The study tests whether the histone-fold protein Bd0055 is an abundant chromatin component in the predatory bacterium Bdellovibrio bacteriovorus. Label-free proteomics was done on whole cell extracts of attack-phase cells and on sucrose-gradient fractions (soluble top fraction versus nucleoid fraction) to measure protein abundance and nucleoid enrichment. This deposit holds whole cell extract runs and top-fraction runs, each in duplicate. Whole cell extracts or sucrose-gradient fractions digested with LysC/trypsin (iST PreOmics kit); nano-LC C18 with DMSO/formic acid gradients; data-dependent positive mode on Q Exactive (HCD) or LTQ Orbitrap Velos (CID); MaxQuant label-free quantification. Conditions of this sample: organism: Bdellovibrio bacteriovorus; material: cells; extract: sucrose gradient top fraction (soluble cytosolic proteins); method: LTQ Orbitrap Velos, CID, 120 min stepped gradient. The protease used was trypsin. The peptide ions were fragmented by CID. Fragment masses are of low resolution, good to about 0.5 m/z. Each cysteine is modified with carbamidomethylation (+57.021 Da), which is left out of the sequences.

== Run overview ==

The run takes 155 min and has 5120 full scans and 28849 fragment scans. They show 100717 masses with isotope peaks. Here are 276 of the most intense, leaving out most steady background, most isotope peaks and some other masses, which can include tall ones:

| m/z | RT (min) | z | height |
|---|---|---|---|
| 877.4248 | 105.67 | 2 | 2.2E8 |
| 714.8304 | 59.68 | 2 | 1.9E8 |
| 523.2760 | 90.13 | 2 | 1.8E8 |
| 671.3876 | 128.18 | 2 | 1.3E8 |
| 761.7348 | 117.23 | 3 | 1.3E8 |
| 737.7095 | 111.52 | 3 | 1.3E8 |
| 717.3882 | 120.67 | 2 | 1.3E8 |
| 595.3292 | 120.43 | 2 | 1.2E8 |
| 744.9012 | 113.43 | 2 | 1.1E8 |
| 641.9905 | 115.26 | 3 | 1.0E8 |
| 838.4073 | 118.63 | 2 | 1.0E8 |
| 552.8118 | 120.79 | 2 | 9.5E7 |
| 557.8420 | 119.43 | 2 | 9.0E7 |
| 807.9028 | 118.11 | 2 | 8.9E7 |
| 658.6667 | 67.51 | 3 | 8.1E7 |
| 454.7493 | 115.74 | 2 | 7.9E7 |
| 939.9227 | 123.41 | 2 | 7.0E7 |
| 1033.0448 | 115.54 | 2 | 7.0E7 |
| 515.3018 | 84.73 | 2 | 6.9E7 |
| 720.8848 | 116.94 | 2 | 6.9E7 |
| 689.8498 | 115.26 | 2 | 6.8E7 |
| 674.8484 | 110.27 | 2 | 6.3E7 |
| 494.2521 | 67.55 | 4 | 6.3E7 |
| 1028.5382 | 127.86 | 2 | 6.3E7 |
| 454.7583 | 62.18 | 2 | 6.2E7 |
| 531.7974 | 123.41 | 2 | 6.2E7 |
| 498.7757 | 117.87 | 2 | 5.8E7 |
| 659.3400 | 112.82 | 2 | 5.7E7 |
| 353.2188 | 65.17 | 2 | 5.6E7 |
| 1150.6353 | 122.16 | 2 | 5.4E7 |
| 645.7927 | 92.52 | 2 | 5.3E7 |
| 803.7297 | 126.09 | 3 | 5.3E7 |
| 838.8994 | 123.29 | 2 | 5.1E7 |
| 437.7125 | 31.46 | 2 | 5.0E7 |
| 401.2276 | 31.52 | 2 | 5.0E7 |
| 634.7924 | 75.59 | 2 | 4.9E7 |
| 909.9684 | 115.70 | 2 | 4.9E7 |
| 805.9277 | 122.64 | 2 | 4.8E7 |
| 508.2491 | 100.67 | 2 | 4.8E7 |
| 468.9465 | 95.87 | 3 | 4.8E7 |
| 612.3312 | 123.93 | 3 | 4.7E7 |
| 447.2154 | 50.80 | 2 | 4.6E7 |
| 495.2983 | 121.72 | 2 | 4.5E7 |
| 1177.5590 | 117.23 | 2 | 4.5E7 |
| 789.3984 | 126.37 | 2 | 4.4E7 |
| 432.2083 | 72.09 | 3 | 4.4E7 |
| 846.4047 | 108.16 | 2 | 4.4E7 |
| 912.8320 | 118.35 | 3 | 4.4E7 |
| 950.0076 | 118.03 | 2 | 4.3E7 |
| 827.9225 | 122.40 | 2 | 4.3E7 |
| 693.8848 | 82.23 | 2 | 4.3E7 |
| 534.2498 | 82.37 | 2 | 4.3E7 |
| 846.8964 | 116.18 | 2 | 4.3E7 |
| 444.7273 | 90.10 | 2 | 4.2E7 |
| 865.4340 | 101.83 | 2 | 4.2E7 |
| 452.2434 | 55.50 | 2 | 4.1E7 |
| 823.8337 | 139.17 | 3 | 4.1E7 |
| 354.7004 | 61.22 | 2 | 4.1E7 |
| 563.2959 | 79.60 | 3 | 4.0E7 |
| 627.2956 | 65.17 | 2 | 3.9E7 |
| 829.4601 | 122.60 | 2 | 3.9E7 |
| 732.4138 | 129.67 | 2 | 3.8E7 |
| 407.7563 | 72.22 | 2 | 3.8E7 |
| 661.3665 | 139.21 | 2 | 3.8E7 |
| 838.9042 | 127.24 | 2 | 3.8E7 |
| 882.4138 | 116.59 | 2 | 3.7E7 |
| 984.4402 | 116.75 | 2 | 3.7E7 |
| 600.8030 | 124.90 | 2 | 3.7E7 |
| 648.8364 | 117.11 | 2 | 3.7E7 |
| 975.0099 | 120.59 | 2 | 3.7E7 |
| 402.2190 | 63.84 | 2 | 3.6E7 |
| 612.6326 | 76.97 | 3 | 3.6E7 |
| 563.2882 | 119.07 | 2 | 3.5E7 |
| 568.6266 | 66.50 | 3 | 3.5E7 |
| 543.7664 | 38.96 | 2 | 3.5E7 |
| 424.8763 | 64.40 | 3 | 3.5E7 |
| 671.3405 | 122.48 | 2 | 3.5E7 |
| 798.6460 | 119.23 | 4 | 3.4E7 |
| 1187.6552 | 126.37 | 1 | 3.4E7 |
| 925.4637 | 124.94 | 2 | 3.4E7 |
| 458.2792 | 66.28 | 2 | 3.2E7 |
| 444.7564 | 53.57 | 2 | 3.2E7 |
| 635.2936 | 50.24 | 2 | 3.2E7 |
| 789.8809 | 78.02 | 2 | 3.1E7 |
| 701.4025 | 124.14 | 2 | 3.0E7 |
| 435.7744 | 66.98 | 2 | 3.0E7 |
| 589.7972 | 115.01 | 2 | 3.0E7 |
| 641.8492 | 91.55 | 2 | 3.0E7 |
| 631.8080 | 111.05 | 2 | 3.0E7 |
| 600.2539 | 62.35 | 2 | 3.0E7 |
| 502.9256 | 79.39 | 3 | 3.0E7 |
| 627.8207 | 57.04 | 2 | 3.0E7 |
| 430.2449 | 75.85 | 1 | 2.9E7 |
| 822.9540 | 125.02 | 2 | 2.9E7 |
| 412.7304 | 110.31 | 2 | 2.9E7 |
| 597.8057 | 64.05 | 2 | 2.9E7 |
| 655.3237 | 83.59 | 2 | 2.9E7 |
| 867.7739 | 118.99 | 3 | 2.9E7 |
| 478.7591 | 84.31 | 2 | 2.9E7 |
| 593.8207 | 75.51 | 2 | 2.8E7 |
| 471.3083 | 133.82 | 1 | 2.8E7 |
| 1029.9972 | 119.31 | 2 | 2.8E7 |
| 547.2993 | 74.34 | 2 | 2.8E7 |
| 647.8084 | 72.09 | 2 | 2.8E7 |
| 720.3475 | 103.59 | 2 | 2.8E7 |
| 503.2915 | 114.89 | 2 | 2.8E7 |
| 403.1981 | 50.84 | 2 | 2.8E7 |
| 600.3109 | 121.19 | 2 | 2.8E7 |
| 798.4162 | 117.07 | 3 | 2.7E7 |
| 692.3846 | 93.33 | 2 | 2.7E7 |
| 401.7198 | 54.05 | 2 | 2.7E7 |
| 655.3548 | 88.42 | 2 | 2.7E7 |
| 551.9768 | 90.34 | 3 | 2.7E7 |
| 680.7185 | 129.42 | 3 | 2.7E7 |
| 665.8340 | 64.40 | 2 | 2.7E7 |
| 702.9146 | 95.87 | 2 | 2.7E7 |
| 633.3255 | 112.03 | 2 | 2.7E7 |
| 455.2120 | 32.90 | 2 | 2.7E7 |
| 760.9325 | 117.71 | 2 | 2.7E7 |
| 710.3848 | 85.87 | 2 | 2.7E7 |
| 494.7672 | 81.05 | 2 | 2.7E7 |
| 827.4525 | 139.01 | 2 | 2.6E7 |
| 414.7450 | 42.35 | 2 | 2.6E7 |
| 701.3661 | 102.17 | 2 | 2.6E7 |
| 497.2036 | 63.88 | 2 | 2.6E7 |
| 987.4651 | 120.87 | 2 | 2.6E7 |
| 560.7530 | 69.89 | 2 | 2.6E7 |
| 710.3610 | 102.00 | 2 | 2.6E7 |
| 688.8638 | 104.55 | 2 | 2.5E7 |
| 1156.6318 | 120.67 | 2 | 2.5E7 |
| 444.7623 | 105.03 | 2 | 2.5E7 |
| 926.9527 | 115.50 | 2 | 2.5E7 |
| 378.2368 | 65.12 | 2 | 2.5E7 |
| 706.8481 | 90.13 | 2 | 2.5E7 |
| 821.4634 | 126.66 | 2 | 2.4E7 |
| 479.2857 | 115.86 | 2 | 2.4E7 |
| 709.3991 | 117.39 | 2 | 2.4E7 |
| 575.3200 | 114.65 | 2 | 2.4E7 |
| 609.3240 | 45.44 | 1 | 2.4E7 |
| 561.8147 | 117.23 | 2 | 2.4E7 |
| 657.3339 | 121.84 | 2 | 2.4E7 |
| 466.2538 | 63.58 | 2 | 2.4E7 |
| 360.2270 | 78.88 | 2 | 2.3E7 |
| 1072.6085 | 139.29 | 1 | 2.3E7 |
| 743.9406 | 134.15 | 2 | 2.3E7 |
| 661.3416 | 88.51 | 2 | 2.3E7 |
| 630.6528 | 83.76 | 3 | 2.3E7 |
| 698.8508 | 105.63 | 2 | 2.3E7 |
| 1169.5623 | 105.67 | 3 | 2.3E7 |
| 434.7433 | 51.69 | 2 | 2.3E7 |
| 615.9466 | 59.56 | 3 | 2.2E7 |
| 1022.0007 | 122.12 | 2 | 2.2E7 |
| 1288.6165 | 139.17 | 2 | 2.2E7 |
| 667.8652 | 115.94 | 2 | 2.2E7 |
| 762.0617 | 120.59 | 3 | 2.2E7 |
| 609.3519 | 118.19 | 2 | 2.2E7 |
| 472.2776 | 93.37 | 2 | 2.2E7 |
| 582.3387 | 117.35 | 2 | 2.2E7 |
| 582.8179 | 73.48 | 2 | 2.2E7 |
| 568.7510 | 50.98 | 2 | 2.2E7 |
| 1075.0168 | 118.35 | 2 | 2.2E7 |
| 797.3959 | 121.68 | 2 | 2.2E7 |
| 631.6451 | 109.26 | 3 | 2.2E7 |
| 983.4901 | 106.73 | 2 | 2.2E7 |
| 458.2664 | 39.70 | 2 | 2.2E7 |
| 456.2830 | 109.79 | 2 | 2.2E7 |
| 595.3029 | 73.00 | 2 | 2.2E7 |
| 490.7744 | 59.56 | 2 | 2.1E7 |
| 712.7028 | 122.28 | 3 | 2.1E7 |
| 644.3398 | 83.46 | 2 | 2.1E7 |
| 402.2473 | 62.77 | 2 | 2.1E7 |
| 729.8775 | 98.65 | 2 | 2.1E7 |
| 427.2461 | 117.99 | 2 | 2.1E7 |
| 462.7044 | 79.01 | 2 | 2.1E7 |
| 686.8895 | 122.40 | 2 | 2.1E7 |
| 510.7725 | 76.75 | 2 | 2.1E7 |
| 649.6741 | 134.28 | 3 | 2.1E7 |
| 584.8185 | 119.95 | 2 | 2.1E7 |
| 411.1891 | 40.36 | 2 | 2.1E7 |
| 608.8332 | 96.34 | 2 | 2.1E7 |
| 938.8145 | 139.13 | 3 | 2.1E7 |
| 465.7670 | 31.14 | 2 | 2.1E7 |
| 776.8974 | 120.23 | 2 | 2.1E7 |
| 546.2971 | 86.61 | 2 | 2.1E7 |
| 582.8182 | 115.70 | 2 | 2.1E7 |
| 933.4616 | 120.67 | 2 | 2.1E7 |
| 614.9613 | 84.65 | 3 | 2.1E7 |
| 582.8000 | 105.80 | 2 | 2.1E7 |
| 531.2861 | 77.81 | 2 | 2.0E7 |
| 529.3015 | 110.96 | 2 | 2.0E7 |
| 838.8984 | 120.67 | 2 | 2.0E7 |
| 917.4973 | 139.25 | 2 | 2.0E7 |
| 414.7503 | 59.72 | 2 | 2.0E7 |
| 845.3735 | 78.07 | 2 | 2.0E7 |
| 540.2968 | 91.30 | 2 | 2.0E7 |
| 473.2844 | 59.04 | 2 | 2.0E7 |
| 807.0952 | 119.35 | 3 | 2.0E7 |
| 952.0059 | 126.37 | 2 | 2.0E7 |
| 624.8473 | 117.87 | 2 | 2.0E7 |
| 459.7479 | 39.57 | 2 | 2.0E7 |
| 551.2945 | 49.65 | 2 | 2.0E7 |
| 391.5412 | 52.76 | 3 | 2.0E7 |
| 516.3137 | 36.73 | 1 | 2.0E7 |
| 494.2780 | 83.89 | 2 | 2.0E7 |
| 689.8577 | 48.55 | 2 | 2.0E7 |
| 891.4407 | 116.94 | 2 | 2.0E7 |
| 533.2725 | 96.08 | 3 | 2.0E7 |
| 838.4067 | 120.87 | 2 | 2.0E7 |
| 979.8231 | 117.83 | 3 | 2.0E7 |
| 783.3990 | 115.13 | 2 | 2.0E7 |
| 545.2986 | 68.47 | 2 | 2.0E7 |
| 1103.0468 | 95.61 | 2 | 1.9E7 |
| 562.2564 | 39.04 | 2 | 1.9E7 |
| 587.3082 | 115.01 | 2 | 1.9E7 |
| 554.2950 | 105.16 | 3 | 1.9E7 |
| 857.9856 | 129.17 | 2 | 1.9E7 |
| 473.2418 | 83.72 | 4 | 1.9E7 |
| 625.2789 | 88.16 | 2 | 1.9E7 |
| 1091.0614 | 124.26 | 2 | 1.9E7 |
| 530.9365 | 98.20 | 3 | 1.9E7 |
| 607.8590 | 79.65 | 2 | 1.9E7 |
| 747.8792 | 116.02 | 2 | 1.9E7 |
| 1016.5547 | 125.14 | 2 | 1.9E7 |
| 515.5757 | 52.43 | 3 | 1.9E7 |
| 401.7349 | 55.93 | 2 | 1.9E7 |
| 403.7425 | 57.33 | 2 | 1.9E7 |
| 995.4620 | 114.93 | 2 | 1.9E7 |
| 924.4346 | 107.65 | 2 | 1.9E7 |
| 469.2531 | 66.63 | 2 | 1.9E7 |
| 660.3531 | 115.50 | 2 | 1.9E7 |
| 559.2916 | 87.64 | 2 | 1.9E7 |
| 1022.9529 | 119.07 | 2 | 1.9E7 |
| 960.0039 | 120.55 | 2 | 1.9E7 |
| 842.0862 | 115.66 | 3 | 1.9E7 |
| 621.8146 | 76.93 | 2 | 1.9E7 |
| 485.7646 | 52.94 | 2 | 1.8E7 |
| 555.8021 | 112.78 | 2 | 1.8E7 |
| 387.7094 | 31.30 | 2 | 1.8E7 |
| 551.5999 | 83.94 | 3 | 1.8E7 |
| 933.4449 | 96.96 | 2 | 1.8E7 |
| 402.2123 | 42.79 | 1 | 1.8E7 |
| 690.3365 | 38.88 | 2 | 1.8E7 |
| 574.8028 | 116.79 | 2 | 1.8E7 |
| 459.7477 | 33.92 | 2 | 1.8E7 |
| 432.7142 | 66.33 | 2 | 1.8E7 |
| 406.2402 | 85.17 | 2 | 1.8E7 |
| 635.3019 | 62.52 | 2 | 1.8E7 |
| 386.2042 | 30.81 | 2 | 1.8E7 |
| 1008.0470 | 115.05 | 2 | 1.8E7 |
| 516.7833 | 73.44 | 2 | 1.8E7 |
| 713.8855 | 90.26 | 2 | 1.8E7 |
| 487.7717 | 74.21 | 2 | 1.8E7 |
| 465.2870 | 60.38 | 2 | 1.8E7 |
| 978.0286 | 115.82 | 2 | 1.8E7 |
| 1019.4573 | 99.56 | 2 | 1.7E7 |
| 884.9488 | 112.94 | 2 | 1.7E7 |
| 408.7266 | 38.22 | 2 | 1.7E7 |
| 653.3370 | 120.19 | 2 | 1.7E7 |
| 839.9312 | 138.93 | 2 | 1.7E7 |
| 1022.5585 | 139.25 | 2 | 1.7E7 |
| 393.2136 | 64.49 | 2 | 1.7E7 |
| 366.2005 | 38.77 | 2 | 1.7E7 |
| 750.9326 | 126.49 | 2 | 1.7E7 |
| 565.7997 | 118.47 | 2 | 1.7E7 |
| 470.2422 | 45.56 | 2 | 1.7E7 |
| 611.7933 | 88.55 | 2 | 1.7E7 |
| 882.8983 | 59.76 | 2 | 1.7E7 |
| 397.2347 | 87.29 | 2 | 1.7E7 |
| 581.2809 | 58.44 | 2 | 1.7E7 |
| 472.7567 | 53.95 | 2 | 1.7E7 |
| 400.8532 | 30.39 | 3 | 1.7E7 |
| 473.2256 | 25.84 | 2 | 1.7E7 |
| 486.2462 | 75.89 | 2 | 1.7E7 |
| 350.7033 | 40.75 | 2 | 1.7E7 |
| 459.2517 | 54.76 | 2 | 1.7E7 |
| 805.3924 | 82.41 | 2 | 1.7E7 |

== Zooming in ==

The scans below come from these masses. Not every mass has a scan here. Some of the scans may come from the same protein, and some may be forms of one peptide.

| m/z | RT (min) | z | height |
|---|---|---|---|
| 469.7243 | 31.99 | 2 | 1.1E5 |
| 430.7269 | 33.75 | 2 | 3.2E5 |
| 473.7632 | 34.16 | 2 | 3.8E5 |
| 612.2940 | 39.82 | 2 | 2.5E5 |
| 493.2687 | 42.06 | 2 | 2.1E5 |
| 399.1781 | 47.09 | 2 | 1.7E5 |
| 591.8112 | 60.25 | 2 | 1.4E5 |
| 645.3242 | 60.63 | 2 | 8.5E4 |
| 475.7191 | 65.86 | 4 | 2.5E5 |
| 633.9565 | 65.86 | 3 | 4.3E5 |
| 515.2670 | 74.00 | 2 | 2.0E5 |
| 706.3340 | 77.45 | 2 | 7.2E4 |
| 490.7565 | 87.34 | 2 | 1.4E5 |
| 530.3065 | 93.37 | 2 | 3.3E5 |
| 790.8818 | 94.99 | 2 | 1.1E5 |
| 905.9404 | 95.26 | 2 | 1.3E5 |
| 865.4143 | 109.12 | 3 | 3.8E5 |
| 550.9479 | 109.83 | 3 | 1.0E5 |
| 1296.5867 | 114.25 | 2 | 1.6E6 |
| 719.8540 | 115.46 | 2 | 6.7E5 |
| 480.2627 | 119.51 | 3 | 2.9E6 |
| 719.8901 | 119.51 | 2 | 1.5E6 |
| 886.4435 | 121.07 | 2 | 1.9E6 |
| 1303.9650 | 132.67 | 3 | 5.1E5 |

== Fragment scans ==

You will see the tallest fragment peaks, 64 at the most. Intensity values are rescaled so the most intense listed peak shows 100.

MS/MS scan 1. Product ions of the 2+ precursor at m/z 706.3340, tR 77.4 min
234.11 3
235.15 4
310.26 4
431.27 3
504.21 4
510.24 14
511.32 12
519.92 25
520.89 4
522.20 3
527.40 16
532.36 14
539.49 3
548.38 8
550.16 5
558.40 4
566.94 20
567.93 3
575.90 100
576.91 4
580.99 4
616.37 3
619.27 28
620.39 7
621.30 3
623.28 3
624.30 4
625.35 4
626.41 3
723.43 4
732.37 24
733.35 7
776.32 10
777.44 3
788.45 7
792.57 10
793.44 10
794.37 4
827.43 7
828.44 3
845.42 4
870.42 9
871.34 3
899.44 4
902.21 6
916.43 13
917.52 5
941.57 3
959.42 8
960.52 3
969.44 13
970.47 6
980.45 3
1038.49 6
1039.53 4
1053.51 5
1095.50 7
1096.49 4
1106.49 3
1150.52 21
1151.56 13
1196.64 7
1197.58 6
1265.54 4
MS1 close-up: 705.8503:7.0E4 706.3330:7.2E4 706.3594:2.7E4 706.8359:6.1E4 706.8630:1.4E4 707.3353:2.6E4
What each peak is:
mz,ion
510.24,y4
788.45,y6 +YD
916.43,y7 +Q
1053.51,y8 +H
527.40,y8++
1150.52,y9 +P
575.90,y9++
624.30,b5
902.21,b7 +YD
1265.54,b10 +SYL
899.44,y7-NH3
566.94,y9-H2O++
234.11,a2
917.52,y7 13C
1151.56,y9 13C
Peptide matches: {"NFPHQYDSYLK": "confident, 99%"}
Source protein: nitrite reductase (cytochrome; ammonia-forming) (nrfA, Q6MJF3)

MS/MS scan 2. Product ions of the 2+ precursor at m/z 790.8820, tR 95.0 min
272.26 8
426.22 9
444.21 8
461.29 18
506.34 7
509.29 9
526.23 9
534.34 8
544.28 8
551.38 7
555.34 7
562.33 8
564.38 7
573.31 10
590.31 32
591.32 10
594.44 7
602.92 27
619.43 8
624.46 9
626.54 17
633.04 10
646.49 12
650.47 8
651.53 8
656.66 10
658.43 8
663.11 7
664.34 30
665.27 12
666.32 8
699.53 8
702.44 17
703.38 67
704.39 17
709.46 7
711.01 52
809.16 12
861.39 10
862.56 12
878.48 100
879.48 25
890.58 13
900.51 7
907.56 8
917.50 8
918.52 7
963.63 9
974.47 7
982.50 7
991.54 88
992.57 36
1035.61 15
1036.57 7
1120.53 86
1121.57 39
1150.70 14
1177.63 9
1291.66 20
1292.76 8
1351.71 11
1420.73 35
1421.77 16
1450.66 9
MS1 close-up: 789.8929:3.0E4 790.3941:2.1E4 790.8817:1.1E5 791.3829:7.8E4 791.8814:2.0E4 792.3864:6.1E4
What each peak is: -
Peptide matches: unknown

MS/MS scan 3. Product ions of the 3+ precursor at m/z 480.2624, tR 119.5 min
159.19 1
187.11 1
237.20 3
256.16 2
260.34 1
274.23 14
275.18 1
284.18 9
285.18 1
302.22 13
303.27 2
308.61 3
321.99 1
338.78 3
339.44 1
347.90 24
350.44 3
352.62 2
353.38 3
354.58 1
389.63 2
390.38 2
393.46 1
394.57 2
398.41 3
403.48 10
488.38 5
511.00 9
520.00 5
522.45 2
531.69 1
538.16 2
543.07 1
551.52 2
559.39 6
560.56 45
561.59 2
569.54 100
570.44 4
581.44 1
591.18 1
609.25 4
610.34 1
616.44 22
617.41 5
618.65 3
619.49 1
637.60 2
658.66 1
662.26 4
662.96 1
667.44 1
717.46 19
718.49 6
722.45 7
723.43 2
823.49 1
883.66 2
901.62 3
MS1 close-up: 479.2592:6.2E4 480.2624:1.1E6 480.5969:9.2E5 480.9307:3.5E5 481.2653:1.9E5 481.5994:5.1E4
What each peak is:
mz,ion
488.38,y4
559.39,y5 +A
616.44,y6 +G
717.46,y7 +T
901.62,y9 +AL
520.00,y10++ +H
569.54,y11++ +V
302.22,b2 +DW
609.25,b5 +VHA
722.45,b6 +L
823.49,b7 +T
350.44,y7-H2O++
883.66,y9-H2O
511.00,y10-H2O++
560.56,y11-H2O++
284.18,b2-H2O
403.48,b7-H2O++
274.23,a2
610.34,b5 13C
617.41,y6 13C
718.49,y7 13C
723.43,b6 13C
Peptide matches: {"DWVHALTGAEVLK": "confident, 99%"}
Source protein: nitrite reductase (cytochrome; ammonia-forming) (nrfA, Q6MJF3)

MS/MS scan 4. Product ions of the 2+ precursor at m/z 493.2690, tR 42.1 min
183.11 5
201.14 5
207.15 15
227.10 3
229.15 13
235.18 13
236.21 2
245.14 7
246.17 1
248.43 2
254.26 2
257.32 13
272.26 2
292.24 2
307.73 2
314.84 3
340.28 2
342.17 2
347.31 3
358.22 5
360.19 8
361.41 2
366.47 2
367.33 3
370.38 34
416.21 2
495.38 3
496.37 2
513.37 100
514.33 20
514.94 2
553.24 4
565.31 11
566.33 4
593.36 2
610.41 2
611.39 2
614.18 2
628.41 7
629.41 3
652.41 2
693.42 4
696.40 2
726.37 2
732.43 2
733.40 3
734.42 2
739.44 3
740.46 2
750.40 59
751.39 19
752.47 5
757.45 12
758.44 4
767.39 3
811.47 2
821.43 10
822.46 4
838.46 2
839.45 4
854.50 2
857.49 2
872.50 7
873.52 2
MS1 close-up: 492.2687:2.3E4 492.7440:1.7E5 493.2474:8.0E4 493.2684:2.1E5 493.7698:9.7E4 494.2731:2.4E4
What each peak is:
mz,ion
513.37,y4
257.32,y4++
628.41,y5 +D
314.84,y5++
757.45,y6 +E
872.50,y7 +D
229.15,b2 +LD
358.22,b3 +E
726.37,b6 +DPR
839.45,b7 +L
495.38,y4-H2O
739.44,y6-H2O
370.38,y6-H2O++
821.43,b7-H2O
201.14,a2
514.33,y4 13C
629.41,y5 13C
758.44,y6 13C
873.52,y7 13C
Peptide matches: {"LDEDPRLK": "confident, 99%"}
Source protein: nitrite reductase (cytochrome; ammonia-forming) (nrfA, Q6MJF3)

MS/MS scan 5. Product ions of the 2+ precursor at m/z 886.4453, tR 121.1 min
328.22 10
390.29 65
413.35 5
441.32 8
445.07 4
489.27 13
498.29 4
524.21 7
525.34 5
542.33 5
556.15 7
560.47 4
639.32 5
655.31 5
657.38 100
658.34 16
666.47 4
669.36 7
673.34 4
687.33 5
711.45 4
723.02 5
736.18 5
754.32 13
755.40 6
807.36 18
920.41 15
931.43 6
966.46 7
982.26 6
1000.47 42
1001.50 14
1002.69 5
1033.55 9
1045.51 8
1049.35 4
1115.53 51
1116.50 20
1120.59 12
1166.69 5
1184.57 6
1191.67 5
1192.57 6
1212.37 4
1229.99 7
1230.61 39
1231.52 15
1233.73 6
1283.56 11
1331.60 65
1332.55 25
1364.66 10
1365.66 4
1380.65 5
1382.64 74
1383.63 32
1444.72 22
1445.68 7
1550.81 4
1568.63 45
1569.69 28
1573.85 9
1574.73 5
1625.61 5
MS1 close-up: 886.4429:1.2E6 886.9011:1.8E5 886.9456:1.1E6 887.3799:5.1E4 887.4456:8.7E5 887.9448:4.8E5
What each peak is:
mz,ion
390.29,y3 +WGK
489.27,y4 +V
560.47,y5 +A
1000.47,y9
1115.53,y10 +D
1230.61,y11 +D
1331.60,y12 +T
666.47,y12++
1444.72,y13 +I
723.02,y13++
1573.85,y14 +E
328.22,b3 +VVE
441.32,b4 +I
1283.56,b12
1382.64,b13 +V
1568.63,b14 +W
1625.61,b15 +G
524.21,b5-H2O
754.32,b7-H2O
1364.66,b13-H2O
1550.81,b14-H2O
413.35,a4
1184.57,a11
657.38,y6 or b6
1001.50,y9 13C
1116.50,y10 13C
1231.52,y11 13C
1332.55,y12 13C
1383.63,b13 13C
1445.68,y13 13C
1569.69,b14 13C
1574.73,y14 13C
Peptide matches: {"VVEITDDIDDPAVWGK": "confident, 99%"}
Source protein: nitrite reductase (cytochrome; ammonia-forming) (nrfA, Q6MJF3)

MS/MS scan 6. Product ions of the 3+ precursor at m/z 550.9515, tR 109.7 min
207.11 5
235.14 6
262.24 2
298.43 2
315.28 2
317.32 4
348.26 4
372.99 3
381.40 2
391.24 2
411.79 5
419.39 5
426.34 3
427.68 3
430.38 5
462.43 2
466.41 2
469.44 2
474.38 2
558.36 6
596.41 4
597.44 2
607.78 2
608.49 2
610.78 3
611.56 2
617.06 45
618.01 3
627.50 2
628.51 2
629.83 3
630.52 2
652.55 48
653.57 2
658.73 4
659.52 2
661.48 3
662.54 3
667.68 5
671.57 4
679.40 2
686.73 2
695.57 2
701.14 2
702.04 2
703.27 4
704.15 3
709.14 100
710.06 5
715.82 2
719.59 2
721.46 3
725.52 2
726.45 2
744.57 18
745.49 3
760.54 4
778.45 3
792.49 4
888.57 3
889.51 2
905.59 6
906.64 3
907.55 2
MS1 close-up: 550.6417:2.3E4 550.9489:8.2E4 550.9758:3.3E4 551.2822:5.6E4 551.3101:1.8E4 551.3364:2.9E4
What each peak is:
mz,ion
262.24,y2 +DK
474.38,y4 +PD
617.06,y10++
652.55,y11++ +A
709.14,y12++ +I
744.57,y13++ +A
235.14,b2 +YA
348.26,b3 +I
419.39,b4 +A
207.11,a2
Peptide matches: {"YAIAPAFTWRPDDK": "fairly confident, 85%"}
Source protein: Ferrichrome outer membrane transporter/phage receptor (fhuA, P06971, Escherichia coli)

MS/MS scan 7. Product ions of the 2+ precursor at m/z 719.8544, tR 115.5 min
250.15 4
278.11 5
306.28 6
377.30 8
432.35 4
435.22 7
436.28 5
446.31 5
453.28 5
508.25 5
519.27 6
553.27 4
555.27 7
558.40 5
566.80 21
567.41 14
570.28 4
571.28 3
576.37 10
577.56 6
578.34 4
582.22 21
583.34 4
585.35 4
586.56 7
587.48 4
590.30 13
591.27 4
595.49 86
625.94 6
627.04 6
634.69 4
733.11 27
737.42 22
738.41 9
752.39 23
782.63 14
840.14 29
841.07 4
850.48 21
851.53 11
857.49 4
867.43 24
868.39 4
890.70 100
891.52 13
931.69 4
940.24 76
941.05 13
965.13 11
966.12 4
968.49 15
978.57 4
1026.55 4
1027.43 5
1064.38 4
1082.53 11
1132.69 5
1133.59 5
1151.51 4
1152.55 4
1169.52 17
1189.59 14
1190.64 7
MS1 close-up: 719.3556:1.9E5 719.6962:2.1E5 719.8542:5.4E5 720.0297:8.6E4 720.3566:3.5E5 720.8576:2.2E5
What each peak is:
mz,ion
306.28,y2 +MR
435.22,y3 +E
582.22,y4 +F
752.39,y6 +GL
867.43,y7 +D
968.49,y8 +T
1082.53,y9 +N
1169.52,y10 +S
585.35,y10++
857.49,b9
1133.59,b11 +FE
850.48,y7-NH3
1151.51,y10-H2O
576.37,y10-H2O++
453.28,b5-H2O
555.27,b6-NH3
583.34,y4 13C
851.53,y7-NH3 13C
868.39,y7 13C
Peptide matches: {"LGVSNTDGLFEMR": "confident, 99%"}
Source protein: Membrane protein insertase YidC (yidC, Q6MGL3)

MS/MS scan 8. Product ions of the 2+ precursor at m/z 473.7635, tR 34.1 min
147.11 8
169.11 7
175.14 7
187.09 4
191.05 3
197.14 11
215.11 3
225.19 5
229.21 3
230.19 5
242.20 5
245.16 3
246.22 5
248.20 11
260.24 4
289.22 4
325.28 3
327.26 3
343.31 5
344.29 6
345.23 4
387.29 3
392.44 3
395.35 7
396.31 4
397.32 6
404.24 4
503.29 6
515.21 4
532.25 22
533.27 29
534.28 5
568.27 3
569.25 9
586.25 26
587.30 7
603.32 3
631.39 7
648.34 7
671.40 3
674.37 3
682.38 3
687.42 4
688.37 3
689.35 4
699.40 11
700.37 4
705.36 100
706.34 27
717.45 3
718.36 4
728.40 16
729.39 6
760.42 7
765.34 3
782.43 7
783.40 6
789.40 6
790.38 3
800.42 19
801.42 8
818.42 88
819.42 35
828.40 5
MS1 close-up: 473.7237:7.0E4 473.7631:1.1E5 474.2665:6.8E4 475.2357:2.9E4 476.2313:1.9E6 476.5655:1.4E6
What each peak is:
mz,ion
147.11,y1 +K
248.20,y2 +T
533.27,y5 +GDI
648.34,y6 +D
705.36,y7 +G
818.42,y8 +L
242.20,b2 +KL
586.25,b6
699.40,b7 +I
800.42,b8 +T
687.42,y7-H2O
225.19,b2-NH3
568.27,b6-H2O
569.25,b6-NH3
682.38,b7-NH3
782.43,b8-H2O
671.40,a7
534.28,y5 13C
587.30,b6 13C
700.37,b7 13C
706.34,y7 13C
819.42,y8 13C
Peptide matches: {"KLGDGDITK": "confident, 99%"}
Source protein: nitrite reductase (cytochrome; ammonia-forming) (nrfA, Q6MJF3)

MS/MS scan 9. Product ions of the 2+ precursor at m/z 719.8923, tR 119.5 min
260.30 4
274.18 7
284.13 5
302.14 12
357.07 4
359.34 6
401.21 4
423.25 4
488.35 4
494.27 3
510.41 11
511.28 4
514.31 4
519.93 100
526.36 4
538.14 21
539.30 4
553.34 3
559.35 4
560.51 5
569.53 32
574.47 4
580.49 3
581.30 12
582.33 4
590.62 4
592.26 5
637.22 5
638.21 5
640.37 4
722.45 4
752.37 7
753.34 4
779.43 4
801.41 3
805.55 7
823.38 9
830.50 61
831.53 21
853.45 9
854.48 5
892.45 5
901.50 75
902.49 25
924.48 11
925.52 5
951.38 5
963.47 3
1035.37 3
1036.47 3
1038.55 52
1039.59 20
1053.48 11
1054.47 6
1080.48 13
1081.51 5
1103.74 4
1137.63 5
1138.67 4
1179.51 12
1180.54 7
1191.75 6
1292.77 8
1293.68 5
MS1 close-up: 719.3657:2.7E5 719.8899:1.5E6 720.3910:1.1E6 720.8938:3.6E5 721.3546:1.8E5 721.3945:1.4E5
The same neutral mass as scan 3, at another charge and at about the same time. Recurring here: scan 3's b2, b6, b7, y4, y5, y9, y10++ and y11++.
What each peak is:
mz,ion
260.30,y2 +LK
488.35,y4 +EV
559.35,y5 +A
830.50,y8 +LTG
901.50,y9 +A
1038.55,y10 +H
519.93,y10++
1137.63,y11 +V
569.53,y11++
302.14,b2 +DW
401.21,b3 +V
538.14,b4 +H
722.45,b6 +AL
823.38,b7 +T
951.38,b9 +GA
1080.48,b10 +E
1179.51,b11 +V
1292.77,b12 +L
284.13,b2-H2O
274.18,a2
581.30,a5
539.30,b4 13C
831.53,y8 13C
902.49,y9 13C
1039.59,y10 13C
1081.51,b10 13C
1138.67,y11 13C
1180.54,b11 13C
1293.68,b12 13C
Peptide matches: {"DWVHALTGAEVLK": "confident, 99%"}
Source protein: nitrite reductase (cytochrome; ammonia-forming) (nrfA, Q6MJF3)

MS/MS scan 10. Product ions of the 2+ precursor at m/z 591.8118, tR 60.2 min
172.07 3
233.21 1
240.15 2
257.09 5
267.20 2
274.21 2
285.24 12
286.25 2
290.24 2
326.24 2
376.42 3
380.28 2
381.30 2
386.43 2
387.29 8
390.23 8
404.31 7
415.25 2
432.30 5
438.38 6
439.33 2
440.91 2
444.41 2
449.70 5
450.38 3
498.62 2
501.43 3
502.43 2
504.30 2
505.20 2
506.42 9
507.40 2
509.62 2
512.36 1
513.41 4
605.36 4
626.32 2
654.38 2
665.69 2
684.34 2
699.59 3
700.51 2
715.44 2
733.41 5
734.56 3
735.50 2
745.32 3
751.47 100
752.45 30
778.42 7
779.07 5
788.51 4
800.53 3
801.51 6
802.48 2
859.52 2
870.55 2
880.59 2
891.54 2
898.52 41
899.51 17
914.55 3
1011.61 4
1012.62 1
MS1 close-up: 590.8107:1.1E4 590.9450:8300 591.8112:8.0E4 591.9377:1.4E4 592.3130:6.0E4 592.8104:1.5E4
What each peak is:
mz,ion
438.38,y3 +YKK
654.38,y5 +TD
751.47,y6 +P
376.42,y6++
898.52,y7 +F
1011.61,y8 +I
506.42,y8++
172.07,b2 +GN
285.24,b3 +I
432.30,b4 +F
745.32,b7 +PTD
733.41,y6-H2O
404.31,a4
501.43,a5
439.33,y3 13C
752.45,y6 13C
899.51,y7 13C
1012.62,y8 13C
Peptide matches: {"GNIFPTDYKK": "confident, 99%"}
Source protein: Uncharacterized protein (Bd0937, Q6MPC1)

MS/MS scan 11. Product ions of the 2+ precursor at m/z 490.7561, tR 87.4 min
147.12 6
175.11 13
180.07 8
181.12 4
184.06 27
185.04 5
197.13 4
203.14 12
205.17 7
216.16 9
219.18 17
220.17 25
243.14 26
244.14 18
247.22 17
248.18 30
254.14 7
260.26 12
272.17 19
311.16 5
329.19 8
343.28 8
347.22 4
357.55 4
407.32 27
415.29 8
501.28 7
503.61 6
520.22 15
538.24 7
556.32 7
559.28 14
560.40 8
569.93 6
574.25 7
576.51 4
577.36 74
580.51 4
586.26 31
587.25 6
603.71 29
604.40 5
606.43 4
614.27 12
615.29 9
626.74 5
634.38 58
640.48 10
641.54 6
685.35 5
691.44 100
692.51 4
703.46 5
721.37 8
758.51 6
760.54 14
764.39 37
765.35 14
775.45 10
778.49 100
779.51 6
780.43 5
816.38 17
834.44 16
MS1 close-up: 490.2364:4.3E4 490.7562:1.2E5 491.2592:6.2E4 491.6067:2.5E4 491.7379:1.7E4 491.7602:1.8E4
What each peak is:
mz,ion
147.12,y1 +K
260.26,y2 +L
407.32,y3 +F
577.36,y5 +GL
634.38,y6 +G
691.44,y7 +G
778.49,y8 +S
203.14,b2 +DS
347.22,b4 +SG
574.25,b7 +GGL
721.37,b8 +F
834.44,b9 +L
243.14,y2-NH3
272.17,b3-H2O
329.19,b4-H2O
556.32,b7-H2O
703.46,b8-H2O
816.38,b9-H2O
175.11,a2
692.51,y7 13C
779.51,y8 13C
Peptide matches: {"DSSGGGLFLK": "confident, 99%"}
Source protein: Organic solvent tolerance-like N-terminal domain-containing protein (Bd0840, Q6MPL1)

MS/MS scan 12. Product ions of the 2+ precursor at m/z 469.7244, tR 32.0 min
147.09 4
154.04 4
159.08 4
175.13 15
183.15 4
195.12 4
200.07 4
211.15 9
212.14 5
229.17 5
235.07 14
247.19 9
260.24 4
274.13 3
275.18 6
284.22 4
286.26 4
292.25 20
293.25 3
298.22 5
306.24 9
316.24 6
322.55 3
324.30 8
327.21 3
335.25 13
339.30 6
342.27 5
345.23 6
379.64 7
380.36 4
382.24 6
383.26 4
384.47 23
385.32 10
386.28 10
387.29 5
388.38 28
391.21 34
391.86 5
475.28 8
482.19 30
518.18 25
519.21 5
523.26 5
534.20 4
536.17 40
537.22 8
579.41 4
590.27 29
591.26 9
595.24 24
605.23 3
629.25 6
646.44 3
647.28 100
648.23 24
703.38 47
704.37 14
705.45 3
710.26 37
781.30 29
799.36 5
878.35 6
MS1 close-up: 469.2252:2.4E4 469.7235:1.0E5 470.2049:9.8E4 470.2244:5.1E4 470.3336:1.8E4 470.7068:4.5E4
What each peak is:
mz,ion
175.13,y1 +R
306.24,y2 +M
518.18,y4 +DP
647.28,y5 +E
388.38,y6++ +K
292.25,b2 +YK
536.17,b4 +ED
386.28,y3-NH3
629.25,y5-H2O
274.13,b2-H2O
275.18,b2-NH3
537.22,b4 13C
648.23,y5 13C
Peptide matches: {"YKEDPMR": "confident, 99%"}
Source protein: Membrane protein insertase YidC (yidC, Q6MGL3)

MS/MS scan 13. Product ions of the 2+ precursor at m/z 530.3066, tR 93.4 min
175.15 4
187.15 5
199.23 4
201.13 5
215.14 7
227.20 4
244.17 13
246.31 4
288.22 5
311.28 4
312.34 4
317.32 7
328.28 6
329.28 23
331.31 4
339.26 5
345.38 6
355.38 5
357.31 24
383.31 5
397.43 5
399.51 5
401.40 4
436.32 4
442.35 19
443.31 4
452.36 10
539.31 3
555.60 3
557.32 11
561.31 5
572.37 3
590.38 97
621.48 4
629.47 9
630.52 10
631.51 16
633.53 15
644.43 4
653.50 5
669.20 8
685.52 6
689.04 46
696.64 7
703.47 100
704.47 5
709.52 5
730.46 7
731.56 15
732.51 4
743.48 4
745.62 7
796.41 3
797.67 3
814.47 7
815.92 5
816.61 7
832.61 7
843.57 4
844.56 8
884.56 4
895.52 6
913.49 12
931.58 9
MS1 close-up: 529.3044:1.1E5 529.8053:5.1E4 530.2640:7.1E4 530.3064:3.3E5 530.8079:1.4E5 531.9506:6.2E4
What each peak is:
mz,ion
246.31,y2 +VK
317.32,y3 +A
590.38,y6 +SSV
703.47,y7 +L
816.61,y8 +I
931.58,y9 +D
244.17,b3 +GAD
357.31,b4 +I
557.32,b6 +LS
644.43,b7 +S
743.48,b8 +V
814.47,b9 +A
913.49,b10 +V
572.37,y6-H2O
685.52,y7-H2O
339.26,b4-H2O
452.36,b5-H2O
539.31,b6-H2O
796.41,b9-H2O
895.52,b10-H2O
329.28,a4
442.35,a5
704.47,y7 13C
Peptide matches: {"GADILSSVAVK": "confident, 99%"}
Source protein: Organic solvent tolerance-like N-terminal domain-containing protein (Bd0840, Q6MPL1)

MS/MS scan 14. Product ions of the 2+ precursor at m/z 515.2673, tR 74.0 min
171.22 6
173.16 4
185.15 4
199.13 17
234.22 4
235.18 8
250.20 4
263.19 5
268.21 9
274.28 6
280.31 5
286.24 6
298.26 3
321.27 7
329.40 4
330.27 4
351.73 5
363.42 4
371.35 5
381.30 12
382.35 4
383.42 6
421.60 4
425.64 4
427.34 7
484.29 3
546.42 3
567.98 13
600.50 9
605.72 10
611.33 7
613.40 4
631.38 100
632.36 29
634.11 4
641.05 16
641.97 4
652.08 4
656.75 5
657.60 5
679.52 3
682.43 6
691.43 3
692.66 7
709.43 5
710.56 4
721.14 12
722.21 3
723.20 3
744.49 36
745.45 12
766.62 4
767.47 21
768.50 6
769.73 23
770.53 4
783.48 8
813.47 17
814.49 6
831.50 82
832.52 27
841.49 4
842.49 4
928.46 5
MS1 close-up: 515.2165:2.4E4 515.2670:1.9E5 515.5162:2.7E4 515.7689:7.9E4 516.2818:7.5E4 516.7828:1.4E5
What each peak is:
mz,ion
234.22,y2 +SK
321.27,y3 +S
484.29,y4 +Y
631.38,y5 +F
744.49,y6 +I
831.50,y7 +S
928.46,y8 +P
199.13,b2 +TP
286.24,b3 +S
546.42,b5 +IF
709.43,b6 +Y
613.40,y5-H2O
813.47,y7-H2O
268.21,b3-H2O
381.30,b4-H2O
691.43,b6-H2O
171.22,a2
382.35,b4-H2O 13C
632.36,y5 13C
745.45,y6 13C
832.52,y7 13C
Peptide matches: {"TPSIFYSSK": "confident, 99%"}
Source protein: Organic solvent tolerance-like N-terminal domain-containing protein (Bd0840, Q6MPL1)

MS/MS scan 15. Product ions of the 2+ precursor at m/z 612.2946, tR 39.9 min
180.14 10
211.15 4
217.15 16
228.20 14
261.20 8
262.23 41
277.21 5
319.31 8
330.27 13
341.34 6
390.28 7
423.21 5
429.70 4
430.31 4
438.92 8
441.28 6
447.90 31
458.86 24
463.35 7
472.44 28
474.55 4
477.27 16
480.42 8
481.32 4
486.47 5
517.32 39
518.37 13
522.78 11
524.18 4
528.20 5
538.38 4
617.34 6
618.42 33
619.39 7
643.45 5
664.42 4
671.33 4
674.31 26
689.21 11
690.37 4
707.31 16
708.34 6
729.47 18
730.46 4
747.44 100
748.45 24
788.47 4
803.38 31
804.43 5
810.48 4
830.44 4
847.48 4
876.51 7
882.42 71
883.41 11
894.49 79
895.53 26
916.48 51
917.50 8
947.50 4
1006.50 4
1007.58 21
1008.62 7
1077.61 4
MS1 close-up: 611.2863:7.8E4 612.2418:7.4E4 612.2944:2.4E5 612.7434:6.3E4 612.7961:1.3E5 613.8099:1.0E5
What each peak is:
mz,ion
319.31,y3 +TAK
517.32,y5 +PT
618.42,y6 +T
747.44,y7 +E
894.49,y8 +M[Oxidation]
447.90,y8++
1007.58,y9 +I
217.15,b2 +SE
330.27,b3 +I
477.27,b4 +M[Oxidation]
707.31,b6 +ET
804.43,b7 +P
1006.50,b9 +TT
1077.61,b10 +A
729.47,y7-H2O
876.51,y8-H2O
518.37,y5 13C
619.39,y6 13C
708.34,b6 13C
748.45,y7 13C
895.53,y8 13C
1008.62,y9 13C
Peptide matches: {"SEIM[Oxidation]ETPTTAK": "confident, 99%"}
Source protein: Membrane protein insertase YidC (yidC, Q6MGL3)

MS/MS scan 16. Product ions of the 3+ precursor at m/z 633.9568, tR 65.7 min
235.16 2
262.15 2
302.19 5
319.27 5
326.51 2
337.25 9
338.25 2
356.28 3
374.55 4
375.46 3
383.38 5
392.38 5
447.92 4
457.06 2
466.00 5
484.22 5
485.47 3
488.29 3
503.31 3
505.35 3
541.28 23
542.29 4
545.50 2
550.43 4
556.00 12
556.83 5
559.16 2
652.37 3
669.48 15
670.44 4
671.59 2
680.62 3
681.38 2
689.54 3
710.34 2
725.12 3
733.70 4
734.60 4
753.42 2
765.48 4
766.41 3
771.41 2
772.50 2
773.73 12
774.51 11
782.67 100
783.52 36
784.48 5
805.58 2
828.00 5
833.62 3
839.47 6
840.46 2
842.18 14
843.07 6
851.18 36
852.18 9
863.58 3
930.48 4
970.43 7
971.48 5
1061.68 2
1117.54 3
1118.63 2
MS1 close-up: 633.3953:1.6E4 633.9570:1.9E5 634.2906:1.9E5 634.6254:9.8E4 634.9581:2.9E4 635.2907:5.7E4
What each peak is:
mz,ion
383.38,y3 +HAR
541.28,y5 +GT
930.48,y8 +FNQ
466.00,y8++
1061.68,y9 +M
782.67,y13++
851.18,y14++ +H
337.25,b3 +AQH
710.34,b6 +PEF
839.47,b7 +E
970.43,b8 +M
1117.54,b9 +F
680.62,b11++ +NQ
828.00,b14++ +GTH
863.58,b15++ +A
652.37,y6-NH3
765.48,y7-H2O
773.73,y13-H2O++
842.18,y14-H2O++
319.27,b3-H2O
669.48,y6 or y11++
542.29,y5 13C
840.46,b7 13C
971.48,b8 13C
Peptide matches: {"AQHPEFEMFNQGTHAR": "confident, 99%"}
Source protein: nitrite reductase (cytochrome; ammonia-forming) (nrfA, Q6MJF3)

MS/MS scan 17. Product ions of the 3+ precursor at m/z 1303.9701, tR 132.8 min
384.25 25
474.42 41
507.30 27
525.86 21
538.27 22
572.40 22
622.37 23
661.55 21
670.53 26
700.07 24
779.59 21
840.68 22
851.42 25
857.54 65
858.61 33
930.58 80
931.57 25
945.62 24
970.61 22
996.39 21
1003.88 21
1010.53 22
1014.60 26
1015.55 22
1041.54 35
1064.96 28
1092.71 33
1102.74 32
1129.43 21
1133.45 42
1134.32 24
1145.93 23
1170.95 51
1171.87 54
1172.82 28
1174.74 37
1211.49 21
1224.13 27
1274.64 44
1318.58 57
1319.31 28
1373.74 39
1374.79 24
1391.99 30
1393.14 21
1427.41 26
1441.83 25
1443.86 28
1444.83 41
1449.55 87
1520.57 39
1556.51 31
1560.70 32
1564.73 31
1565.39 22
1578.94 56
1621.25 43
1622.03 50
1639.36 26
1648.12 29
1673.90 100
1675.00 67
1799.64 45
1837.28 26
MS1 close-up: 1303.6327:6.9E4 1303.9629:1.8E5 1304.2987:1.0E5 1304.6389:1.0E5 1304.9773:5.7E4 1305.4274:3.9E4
What each peak is: -
Peptide matches: no peptide assigned

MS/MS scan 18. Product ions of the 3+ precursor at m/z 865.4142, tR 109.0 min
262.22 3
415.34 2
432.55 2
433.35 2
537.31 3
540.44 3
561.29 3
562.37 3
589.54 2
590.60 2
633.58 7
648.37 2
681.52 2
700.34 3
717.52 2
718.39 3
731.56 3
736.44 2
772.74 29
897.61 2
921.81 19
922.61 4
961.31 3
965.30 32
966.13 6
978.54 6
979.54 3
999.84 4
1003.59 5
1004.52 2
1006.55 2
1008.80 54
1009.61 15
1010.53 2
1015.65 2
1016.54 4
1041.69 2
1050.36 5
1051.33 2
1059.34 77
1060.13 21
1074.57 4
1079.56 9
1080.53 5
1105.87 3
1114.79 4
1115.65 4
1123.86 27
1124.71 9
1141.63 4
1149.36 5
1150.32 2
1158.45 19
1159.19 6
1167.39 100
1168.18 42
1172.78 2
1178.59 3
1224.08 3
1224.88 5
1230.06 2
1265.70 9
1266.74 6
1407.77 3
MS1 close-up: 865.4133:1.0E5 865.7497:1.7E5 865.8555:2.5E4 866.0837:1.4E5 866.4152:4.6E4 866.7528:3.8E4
What each peak is:
mz,ion
537.31,y4
978.54,y8
1079.56,y9 +T
540.44,y9++
1178.59,y10 +V
1265.70,y11 +S
633.58,y11++
921.81,y16++
1008.80,y18++ +SS
1059.34,y19++ +T
1123.86,y20++ +E
1167.39,y21++ +S
1224.08,y22++ +N
262.22,b2 +FN
561.29,b5-H2O
965.30,y17++ or b18++
1158.45,y21-H2O++ or y21-NH3++
979.54,y8 13C
1080.53,y9 13C
1266.74,y11 13C
Peptide matches: {"FNSETSSFTNTISVTNPTEDFKK": "confident, 99%"}
Source protein: Membrane protein insertase YidC (yidC, Q6MGL3)

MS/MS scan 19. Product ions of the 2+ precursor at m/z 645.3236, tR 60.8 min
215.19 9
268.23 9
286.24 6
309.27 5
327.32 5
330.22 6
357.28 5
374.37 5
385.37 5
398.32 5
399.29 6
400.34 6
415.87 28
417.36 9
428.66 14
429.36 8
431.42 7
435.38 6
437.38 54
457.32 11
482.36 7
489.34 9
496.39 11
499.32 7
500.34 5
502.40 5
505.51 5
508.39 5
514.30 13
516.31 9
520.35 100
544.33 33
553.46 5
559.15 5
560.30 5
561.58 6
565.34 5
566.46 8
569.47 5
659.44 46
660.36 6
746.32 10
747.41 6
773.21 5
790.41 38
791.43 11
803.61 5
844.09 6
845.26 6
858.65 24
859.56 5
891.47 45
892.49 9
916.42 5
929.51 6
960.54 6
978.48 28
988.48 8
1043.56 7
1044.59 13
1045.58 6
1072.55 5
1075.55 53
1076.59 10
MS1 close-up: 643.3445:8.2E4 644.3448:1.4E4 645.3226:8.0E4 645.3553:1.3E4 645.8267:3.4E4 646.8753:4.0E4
What each peak is:
mz,ion
544.33,y5
659.44,y6 +D
330.22,y6++
790.41,y7 +M
891.47,y8 +T
978.48,y9 +S
1075.55,y10 +P
215.19,b2 +IT
399.29,b4 +PS
500.34,b5 +T
746.32,b7 +MD
1072.55,b10 +PTQ
429.36,y4-H2O
437.38,y8-H2O++
960.54,y9-H2O
482.36,b5-H2O
660.36,y6 13C
747.41,b7 13C
791.43,y7 13C
892.49,y8 13C
1076.59,y10 13C
Peptide matches: {"ITPSTMDPTQAK": "confident, 99%"}
Source protein: Membrane protein insertase YidC (yidC, Q6MGL3)

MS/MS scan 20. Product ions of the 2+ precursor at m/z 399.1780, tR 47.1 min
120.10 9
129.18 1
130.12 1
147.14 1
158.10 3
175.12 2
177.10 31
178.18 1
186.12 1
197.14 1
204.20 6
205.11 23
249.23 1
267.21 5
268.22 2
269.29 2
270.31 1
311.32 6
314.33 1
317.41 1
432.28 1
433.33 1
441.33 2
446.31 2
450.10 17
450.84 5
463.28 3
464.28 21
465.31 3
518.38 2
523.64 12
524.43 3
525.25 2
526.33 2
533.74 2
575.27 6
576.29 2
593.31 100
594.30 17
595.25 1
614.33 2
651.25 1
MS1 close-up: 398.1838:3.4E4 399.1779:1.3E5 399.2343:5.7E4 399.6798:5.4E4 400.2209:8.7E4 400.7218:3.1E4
What each peak is:
mz,ion
204.20,y2 +GK
464.28,y4 +EM
593.31,y5 +E
205.11,b2 +GF
463.28,b4 +EE
594.30,b5 +M
575.27,y5-H2O
177.10,a2
120.10,F immonium
465.31,y4 13C
595.25,b5 13C
Peptide matches: {"GFEEMGK": "confident, 99%"}
Source protein: nitrite reductase (cytochrome; ammonia-forming) (nrfA, Q6MJF3)

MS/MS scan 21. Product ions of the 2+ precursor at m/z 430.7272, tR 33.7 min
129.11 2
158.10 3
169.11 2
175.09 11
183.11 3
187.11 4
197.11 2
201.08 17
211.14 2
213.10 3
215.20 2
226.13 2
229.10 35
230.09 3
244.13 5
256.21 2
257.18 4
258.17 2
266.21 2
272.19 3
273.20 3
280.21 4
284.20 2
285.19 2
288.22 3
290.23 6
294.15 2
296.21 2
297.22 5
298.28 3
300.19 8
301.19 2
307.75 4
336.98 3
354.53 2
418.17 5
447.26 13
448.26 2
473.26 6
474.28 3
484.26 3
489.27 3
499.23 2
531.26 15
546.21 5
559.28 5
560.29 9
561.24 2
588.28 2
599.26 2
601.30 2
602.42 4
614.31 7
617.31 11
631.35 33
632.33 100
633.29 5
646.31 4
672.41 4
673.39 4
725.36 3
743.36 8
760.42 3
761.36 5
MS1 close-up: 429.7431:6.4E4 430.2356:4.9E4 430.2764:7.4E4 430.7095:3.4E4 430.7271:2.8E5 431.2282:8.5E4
What each peak is:
mz,ion
175.09,y1 +R
290.23,y2 +D
418.17,y3 +Q
531.26,y4 +I
632.33,y5 +T
761.36,y6 +E
229.10,b2 +VE
158.10,y1-NH3
272.19,y2-H2O
614.31,y5-H2O
743.36,y6-H2O
211.14,b2-H2O
201.08,a2
633.29,y5 13C
Peptide matches: {"VETIQDR": "confident, 99%"}
Source protein: nitrite reductase (cytochrome; ammonia-forming) (nrfA, Q6MJF3)

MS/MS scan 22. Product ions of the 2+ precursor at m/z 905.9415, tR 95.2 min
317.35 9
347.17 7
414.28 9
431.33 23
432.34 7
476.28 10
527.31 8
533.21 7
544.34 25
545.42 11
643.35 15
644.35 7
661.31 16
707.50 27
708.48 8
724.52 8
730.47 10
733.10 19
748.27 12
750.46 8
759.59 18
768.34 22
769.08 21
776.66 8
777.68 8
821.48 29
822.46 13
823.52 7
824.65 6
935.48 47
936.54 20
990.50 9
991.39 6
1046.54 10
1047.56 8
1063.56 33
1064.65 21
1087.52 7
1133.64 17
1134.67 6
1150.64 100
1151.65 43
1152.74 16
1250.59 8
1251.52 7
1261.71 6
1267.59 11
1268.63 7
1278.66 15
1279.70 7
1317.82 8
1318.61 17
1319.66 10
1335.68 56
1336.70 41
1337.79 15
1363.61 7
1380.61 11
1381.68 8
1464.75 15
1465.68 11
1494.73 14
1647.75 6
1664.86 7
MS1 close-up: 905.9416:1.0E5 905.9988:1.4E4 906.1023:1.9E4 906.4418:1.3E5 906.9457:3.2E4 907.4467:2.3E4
What each peak is:
mz,ion
317.35,y3 +GLK
431.33,y4 +N
544.34,y5 +L
707.50,y6 +Y
821.48,y7 +N
935.48,y8 +N
1063.56,y9 +Q
1150.64,y10 +S
1278.66,y11 +Q
1335.68,y12 +G
1464.75,y13 +E
733.10,y13++
768.34,y14++ +A
347.17,b4
476.28,b5 +E
533.21,b6 +G
661.31,b7 +Q
748.27,b8 +S
990.50,b10 +QN
1267.59,b12 +NY
1380.61,b13 +L
1494.73,b14 +N
1664.86,b16 +GL
414.28,y4-NH3
527.31,y5-NH3
1046.54,y9-NH3
1133.64,y10-NH3
1261.71,y11-NH3
1317.82,y12-H2O
1318.61,y12-NH3
759.59,y14-H2O++
643.35,b7-H2O
1087.52,b11-NH3
1250.59,b12-NH3
1363.61,b13-NH3
1647.75,b16-NH3
432.34,y4 13C
545.42,y5 13C
708.48,y6 13C
822.46,y7 13C
936.54,y8 13C
991.39,b10 13C
1047.56,y9-NH3 13C
1064.65,y9 13C
1134.67,y10-NH3 13C
1151.65,y10 13C
1251.52,b12-NH3 13C
1268.63,b12 13C
1279.70,y11 13C
1319.66,y12-NH3 13C
1336.70,y12 13C
1381.68,b13 13C
1465.68,y13 13C
Peptide matches: {"GFAAEGQSQNNYLNGLK": "confident, 99%"}
Source protein: Ferrichrome outer membrane transporter/phage receptor (fhuA, P06971, Escherichia coli)

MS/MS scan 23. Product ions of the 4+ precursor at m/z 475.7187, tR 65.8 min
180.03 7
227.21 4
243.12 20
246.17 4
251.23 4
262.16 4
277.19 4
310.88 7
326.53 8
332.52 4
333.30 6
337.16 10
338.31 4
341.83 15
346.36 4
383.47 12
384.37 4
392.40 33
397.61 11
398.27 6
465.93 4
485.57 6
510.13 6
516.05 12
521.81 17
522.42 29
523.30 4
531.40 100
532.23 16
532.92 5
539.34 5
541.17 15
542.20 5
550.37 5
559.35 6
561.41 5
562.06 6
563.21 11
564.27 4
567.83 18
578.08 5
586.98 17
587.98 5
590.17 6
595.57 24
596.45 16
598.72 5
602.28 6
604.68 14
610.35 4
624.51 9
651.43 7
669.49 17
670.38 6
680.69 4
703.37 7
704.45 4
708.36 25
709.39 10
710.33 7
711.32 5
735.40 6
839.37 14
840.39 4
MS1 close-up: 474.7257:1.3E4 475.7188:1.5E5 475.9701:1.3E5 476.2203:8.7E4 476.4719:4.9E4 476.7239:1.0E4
Same neutral mass as scan 16, at another charge and at about the same time. Shared peaks include that scan's b3, b7, y5 and y8++.
What each peak is:
mz,ion
246.17,y2 +AR
541.17,y5 +GTH
392.40,y7++ +NQ
465.93,y8++ +F
531.40,y9++ +M
397.61,y10+++ +E
567.83,y14+++
337.16,b3 +AQH
563.21,b5 +PE
839.37,b7 +FE
559.35,b9++ +MF
586.98,y10-H2O++
669.49,y6 or y11++
542.20,y5 13C
564.27,b5 13C
840.39,b7 13C
Peptide matches: {"AQHPEFEMFNQGTHAR": "confident, 99%"}
Source protein: nitrite reductase (cytochrome; ammonia-forming) (nrfA, Q6MJF3)

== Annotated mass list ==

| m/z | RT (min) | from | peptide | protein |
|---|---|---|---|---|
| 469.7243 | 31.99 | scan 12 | YKEDPMR | yidC |
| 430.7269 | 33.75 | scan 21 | VETIQDR | nrfA |
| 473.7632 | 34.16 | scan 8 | KLGDGDITK | nrfA |
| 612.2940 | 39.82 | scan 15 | SEIM[Oxidation]ETPTTAK | yidC |
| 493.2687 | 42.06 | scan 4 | LDEDPRLK | nrfA |
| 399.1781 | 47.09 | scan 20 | GFEEMGK | nrfA |
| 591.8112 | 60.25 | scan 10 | GNIFPTDYKK | Uncharacterized protein (Q6MPC1) |
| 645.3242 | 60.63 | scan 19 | ITPSTMDPTQAK | yidC |
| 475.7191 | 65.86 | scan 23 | AQHPEFEMFNQGTHAR | nrfA |
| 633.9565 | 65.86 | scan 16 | AQHPEFEMFNQGTHAR | nrfA |
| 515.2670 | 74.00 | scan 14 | TPSIFYSSK | Organic solvent tolerance-like N-terminal domain-containing protein (Q6MPL1) |
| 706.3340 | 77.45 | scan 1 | NFPHQYDSYLK | nrfA |
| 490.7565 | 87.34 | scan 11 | DSSGGGLFLK | Organic solvent tolerance-like N-terminal domain-containing protein (Q6MPL1) |
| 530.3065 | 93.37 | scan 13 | GADILSSVAVK | Organic solvent tolerance-like N-terminal domain-containing protein (Q6MPL1) |
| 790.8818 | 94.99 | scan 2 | no label | - |
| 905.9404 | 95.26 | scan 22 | GFAAEGQSQNNYLNGLK | fhuA |
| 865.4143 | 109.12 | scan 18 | FNSETSSFTNTISVTNPTEDFKK | yidC |
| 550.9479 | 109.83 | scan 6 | YAIAPAFTWRPDDK | fhuA |
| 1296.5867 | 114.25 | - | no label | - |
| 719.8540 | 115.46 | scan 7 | LGVSNTDGLFEMR | yidC |
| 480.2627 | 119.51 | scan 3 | DWVHALTGAEVLK | nrfA |
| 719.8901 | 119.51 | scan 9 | DWVHALTGAEVLK | nrfA |
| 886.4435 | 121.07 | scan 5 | VVEITDDIDDPAVWGK | nrfA |
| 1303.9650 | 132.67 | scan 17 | no label | - |

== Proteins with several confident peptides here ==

- Scans 1, 3, 4, 5, 8, 9, 16, 20, 21 and 23: 8 peptides of nitrite reductase (cytochrome; ammonia-forming) (nrfA, Q6MJF3). These scans cover residues 42-68, 101-108, 161-176, 282-310 and 361-367 of its 459 residues.
- Scans 6 and 22: 2 peptides of Ferrichrome outer membrane transporter/phage receptor (fhuA, P06971, Escherichia coli). These scans cover residues 127-143 and 246-259 of its 747 residues.
- Scans 7, 12, 15, 18 and 19: 5 peptides of Membrane protein insertase YidC (yidC, Q6MGL3). These scans cover residues 74-84, 122-134, 171-193, 395-401 and 479-490 of its 539 residues.
- Scans 11, 13 and 14: 3 peptides of Organic solvent tolerance-like N-terminal domain-containing protein (Bd0840, Q6MPL1). These scans cover residues 154-162, 179-188 and 262-272 of its 341 residues.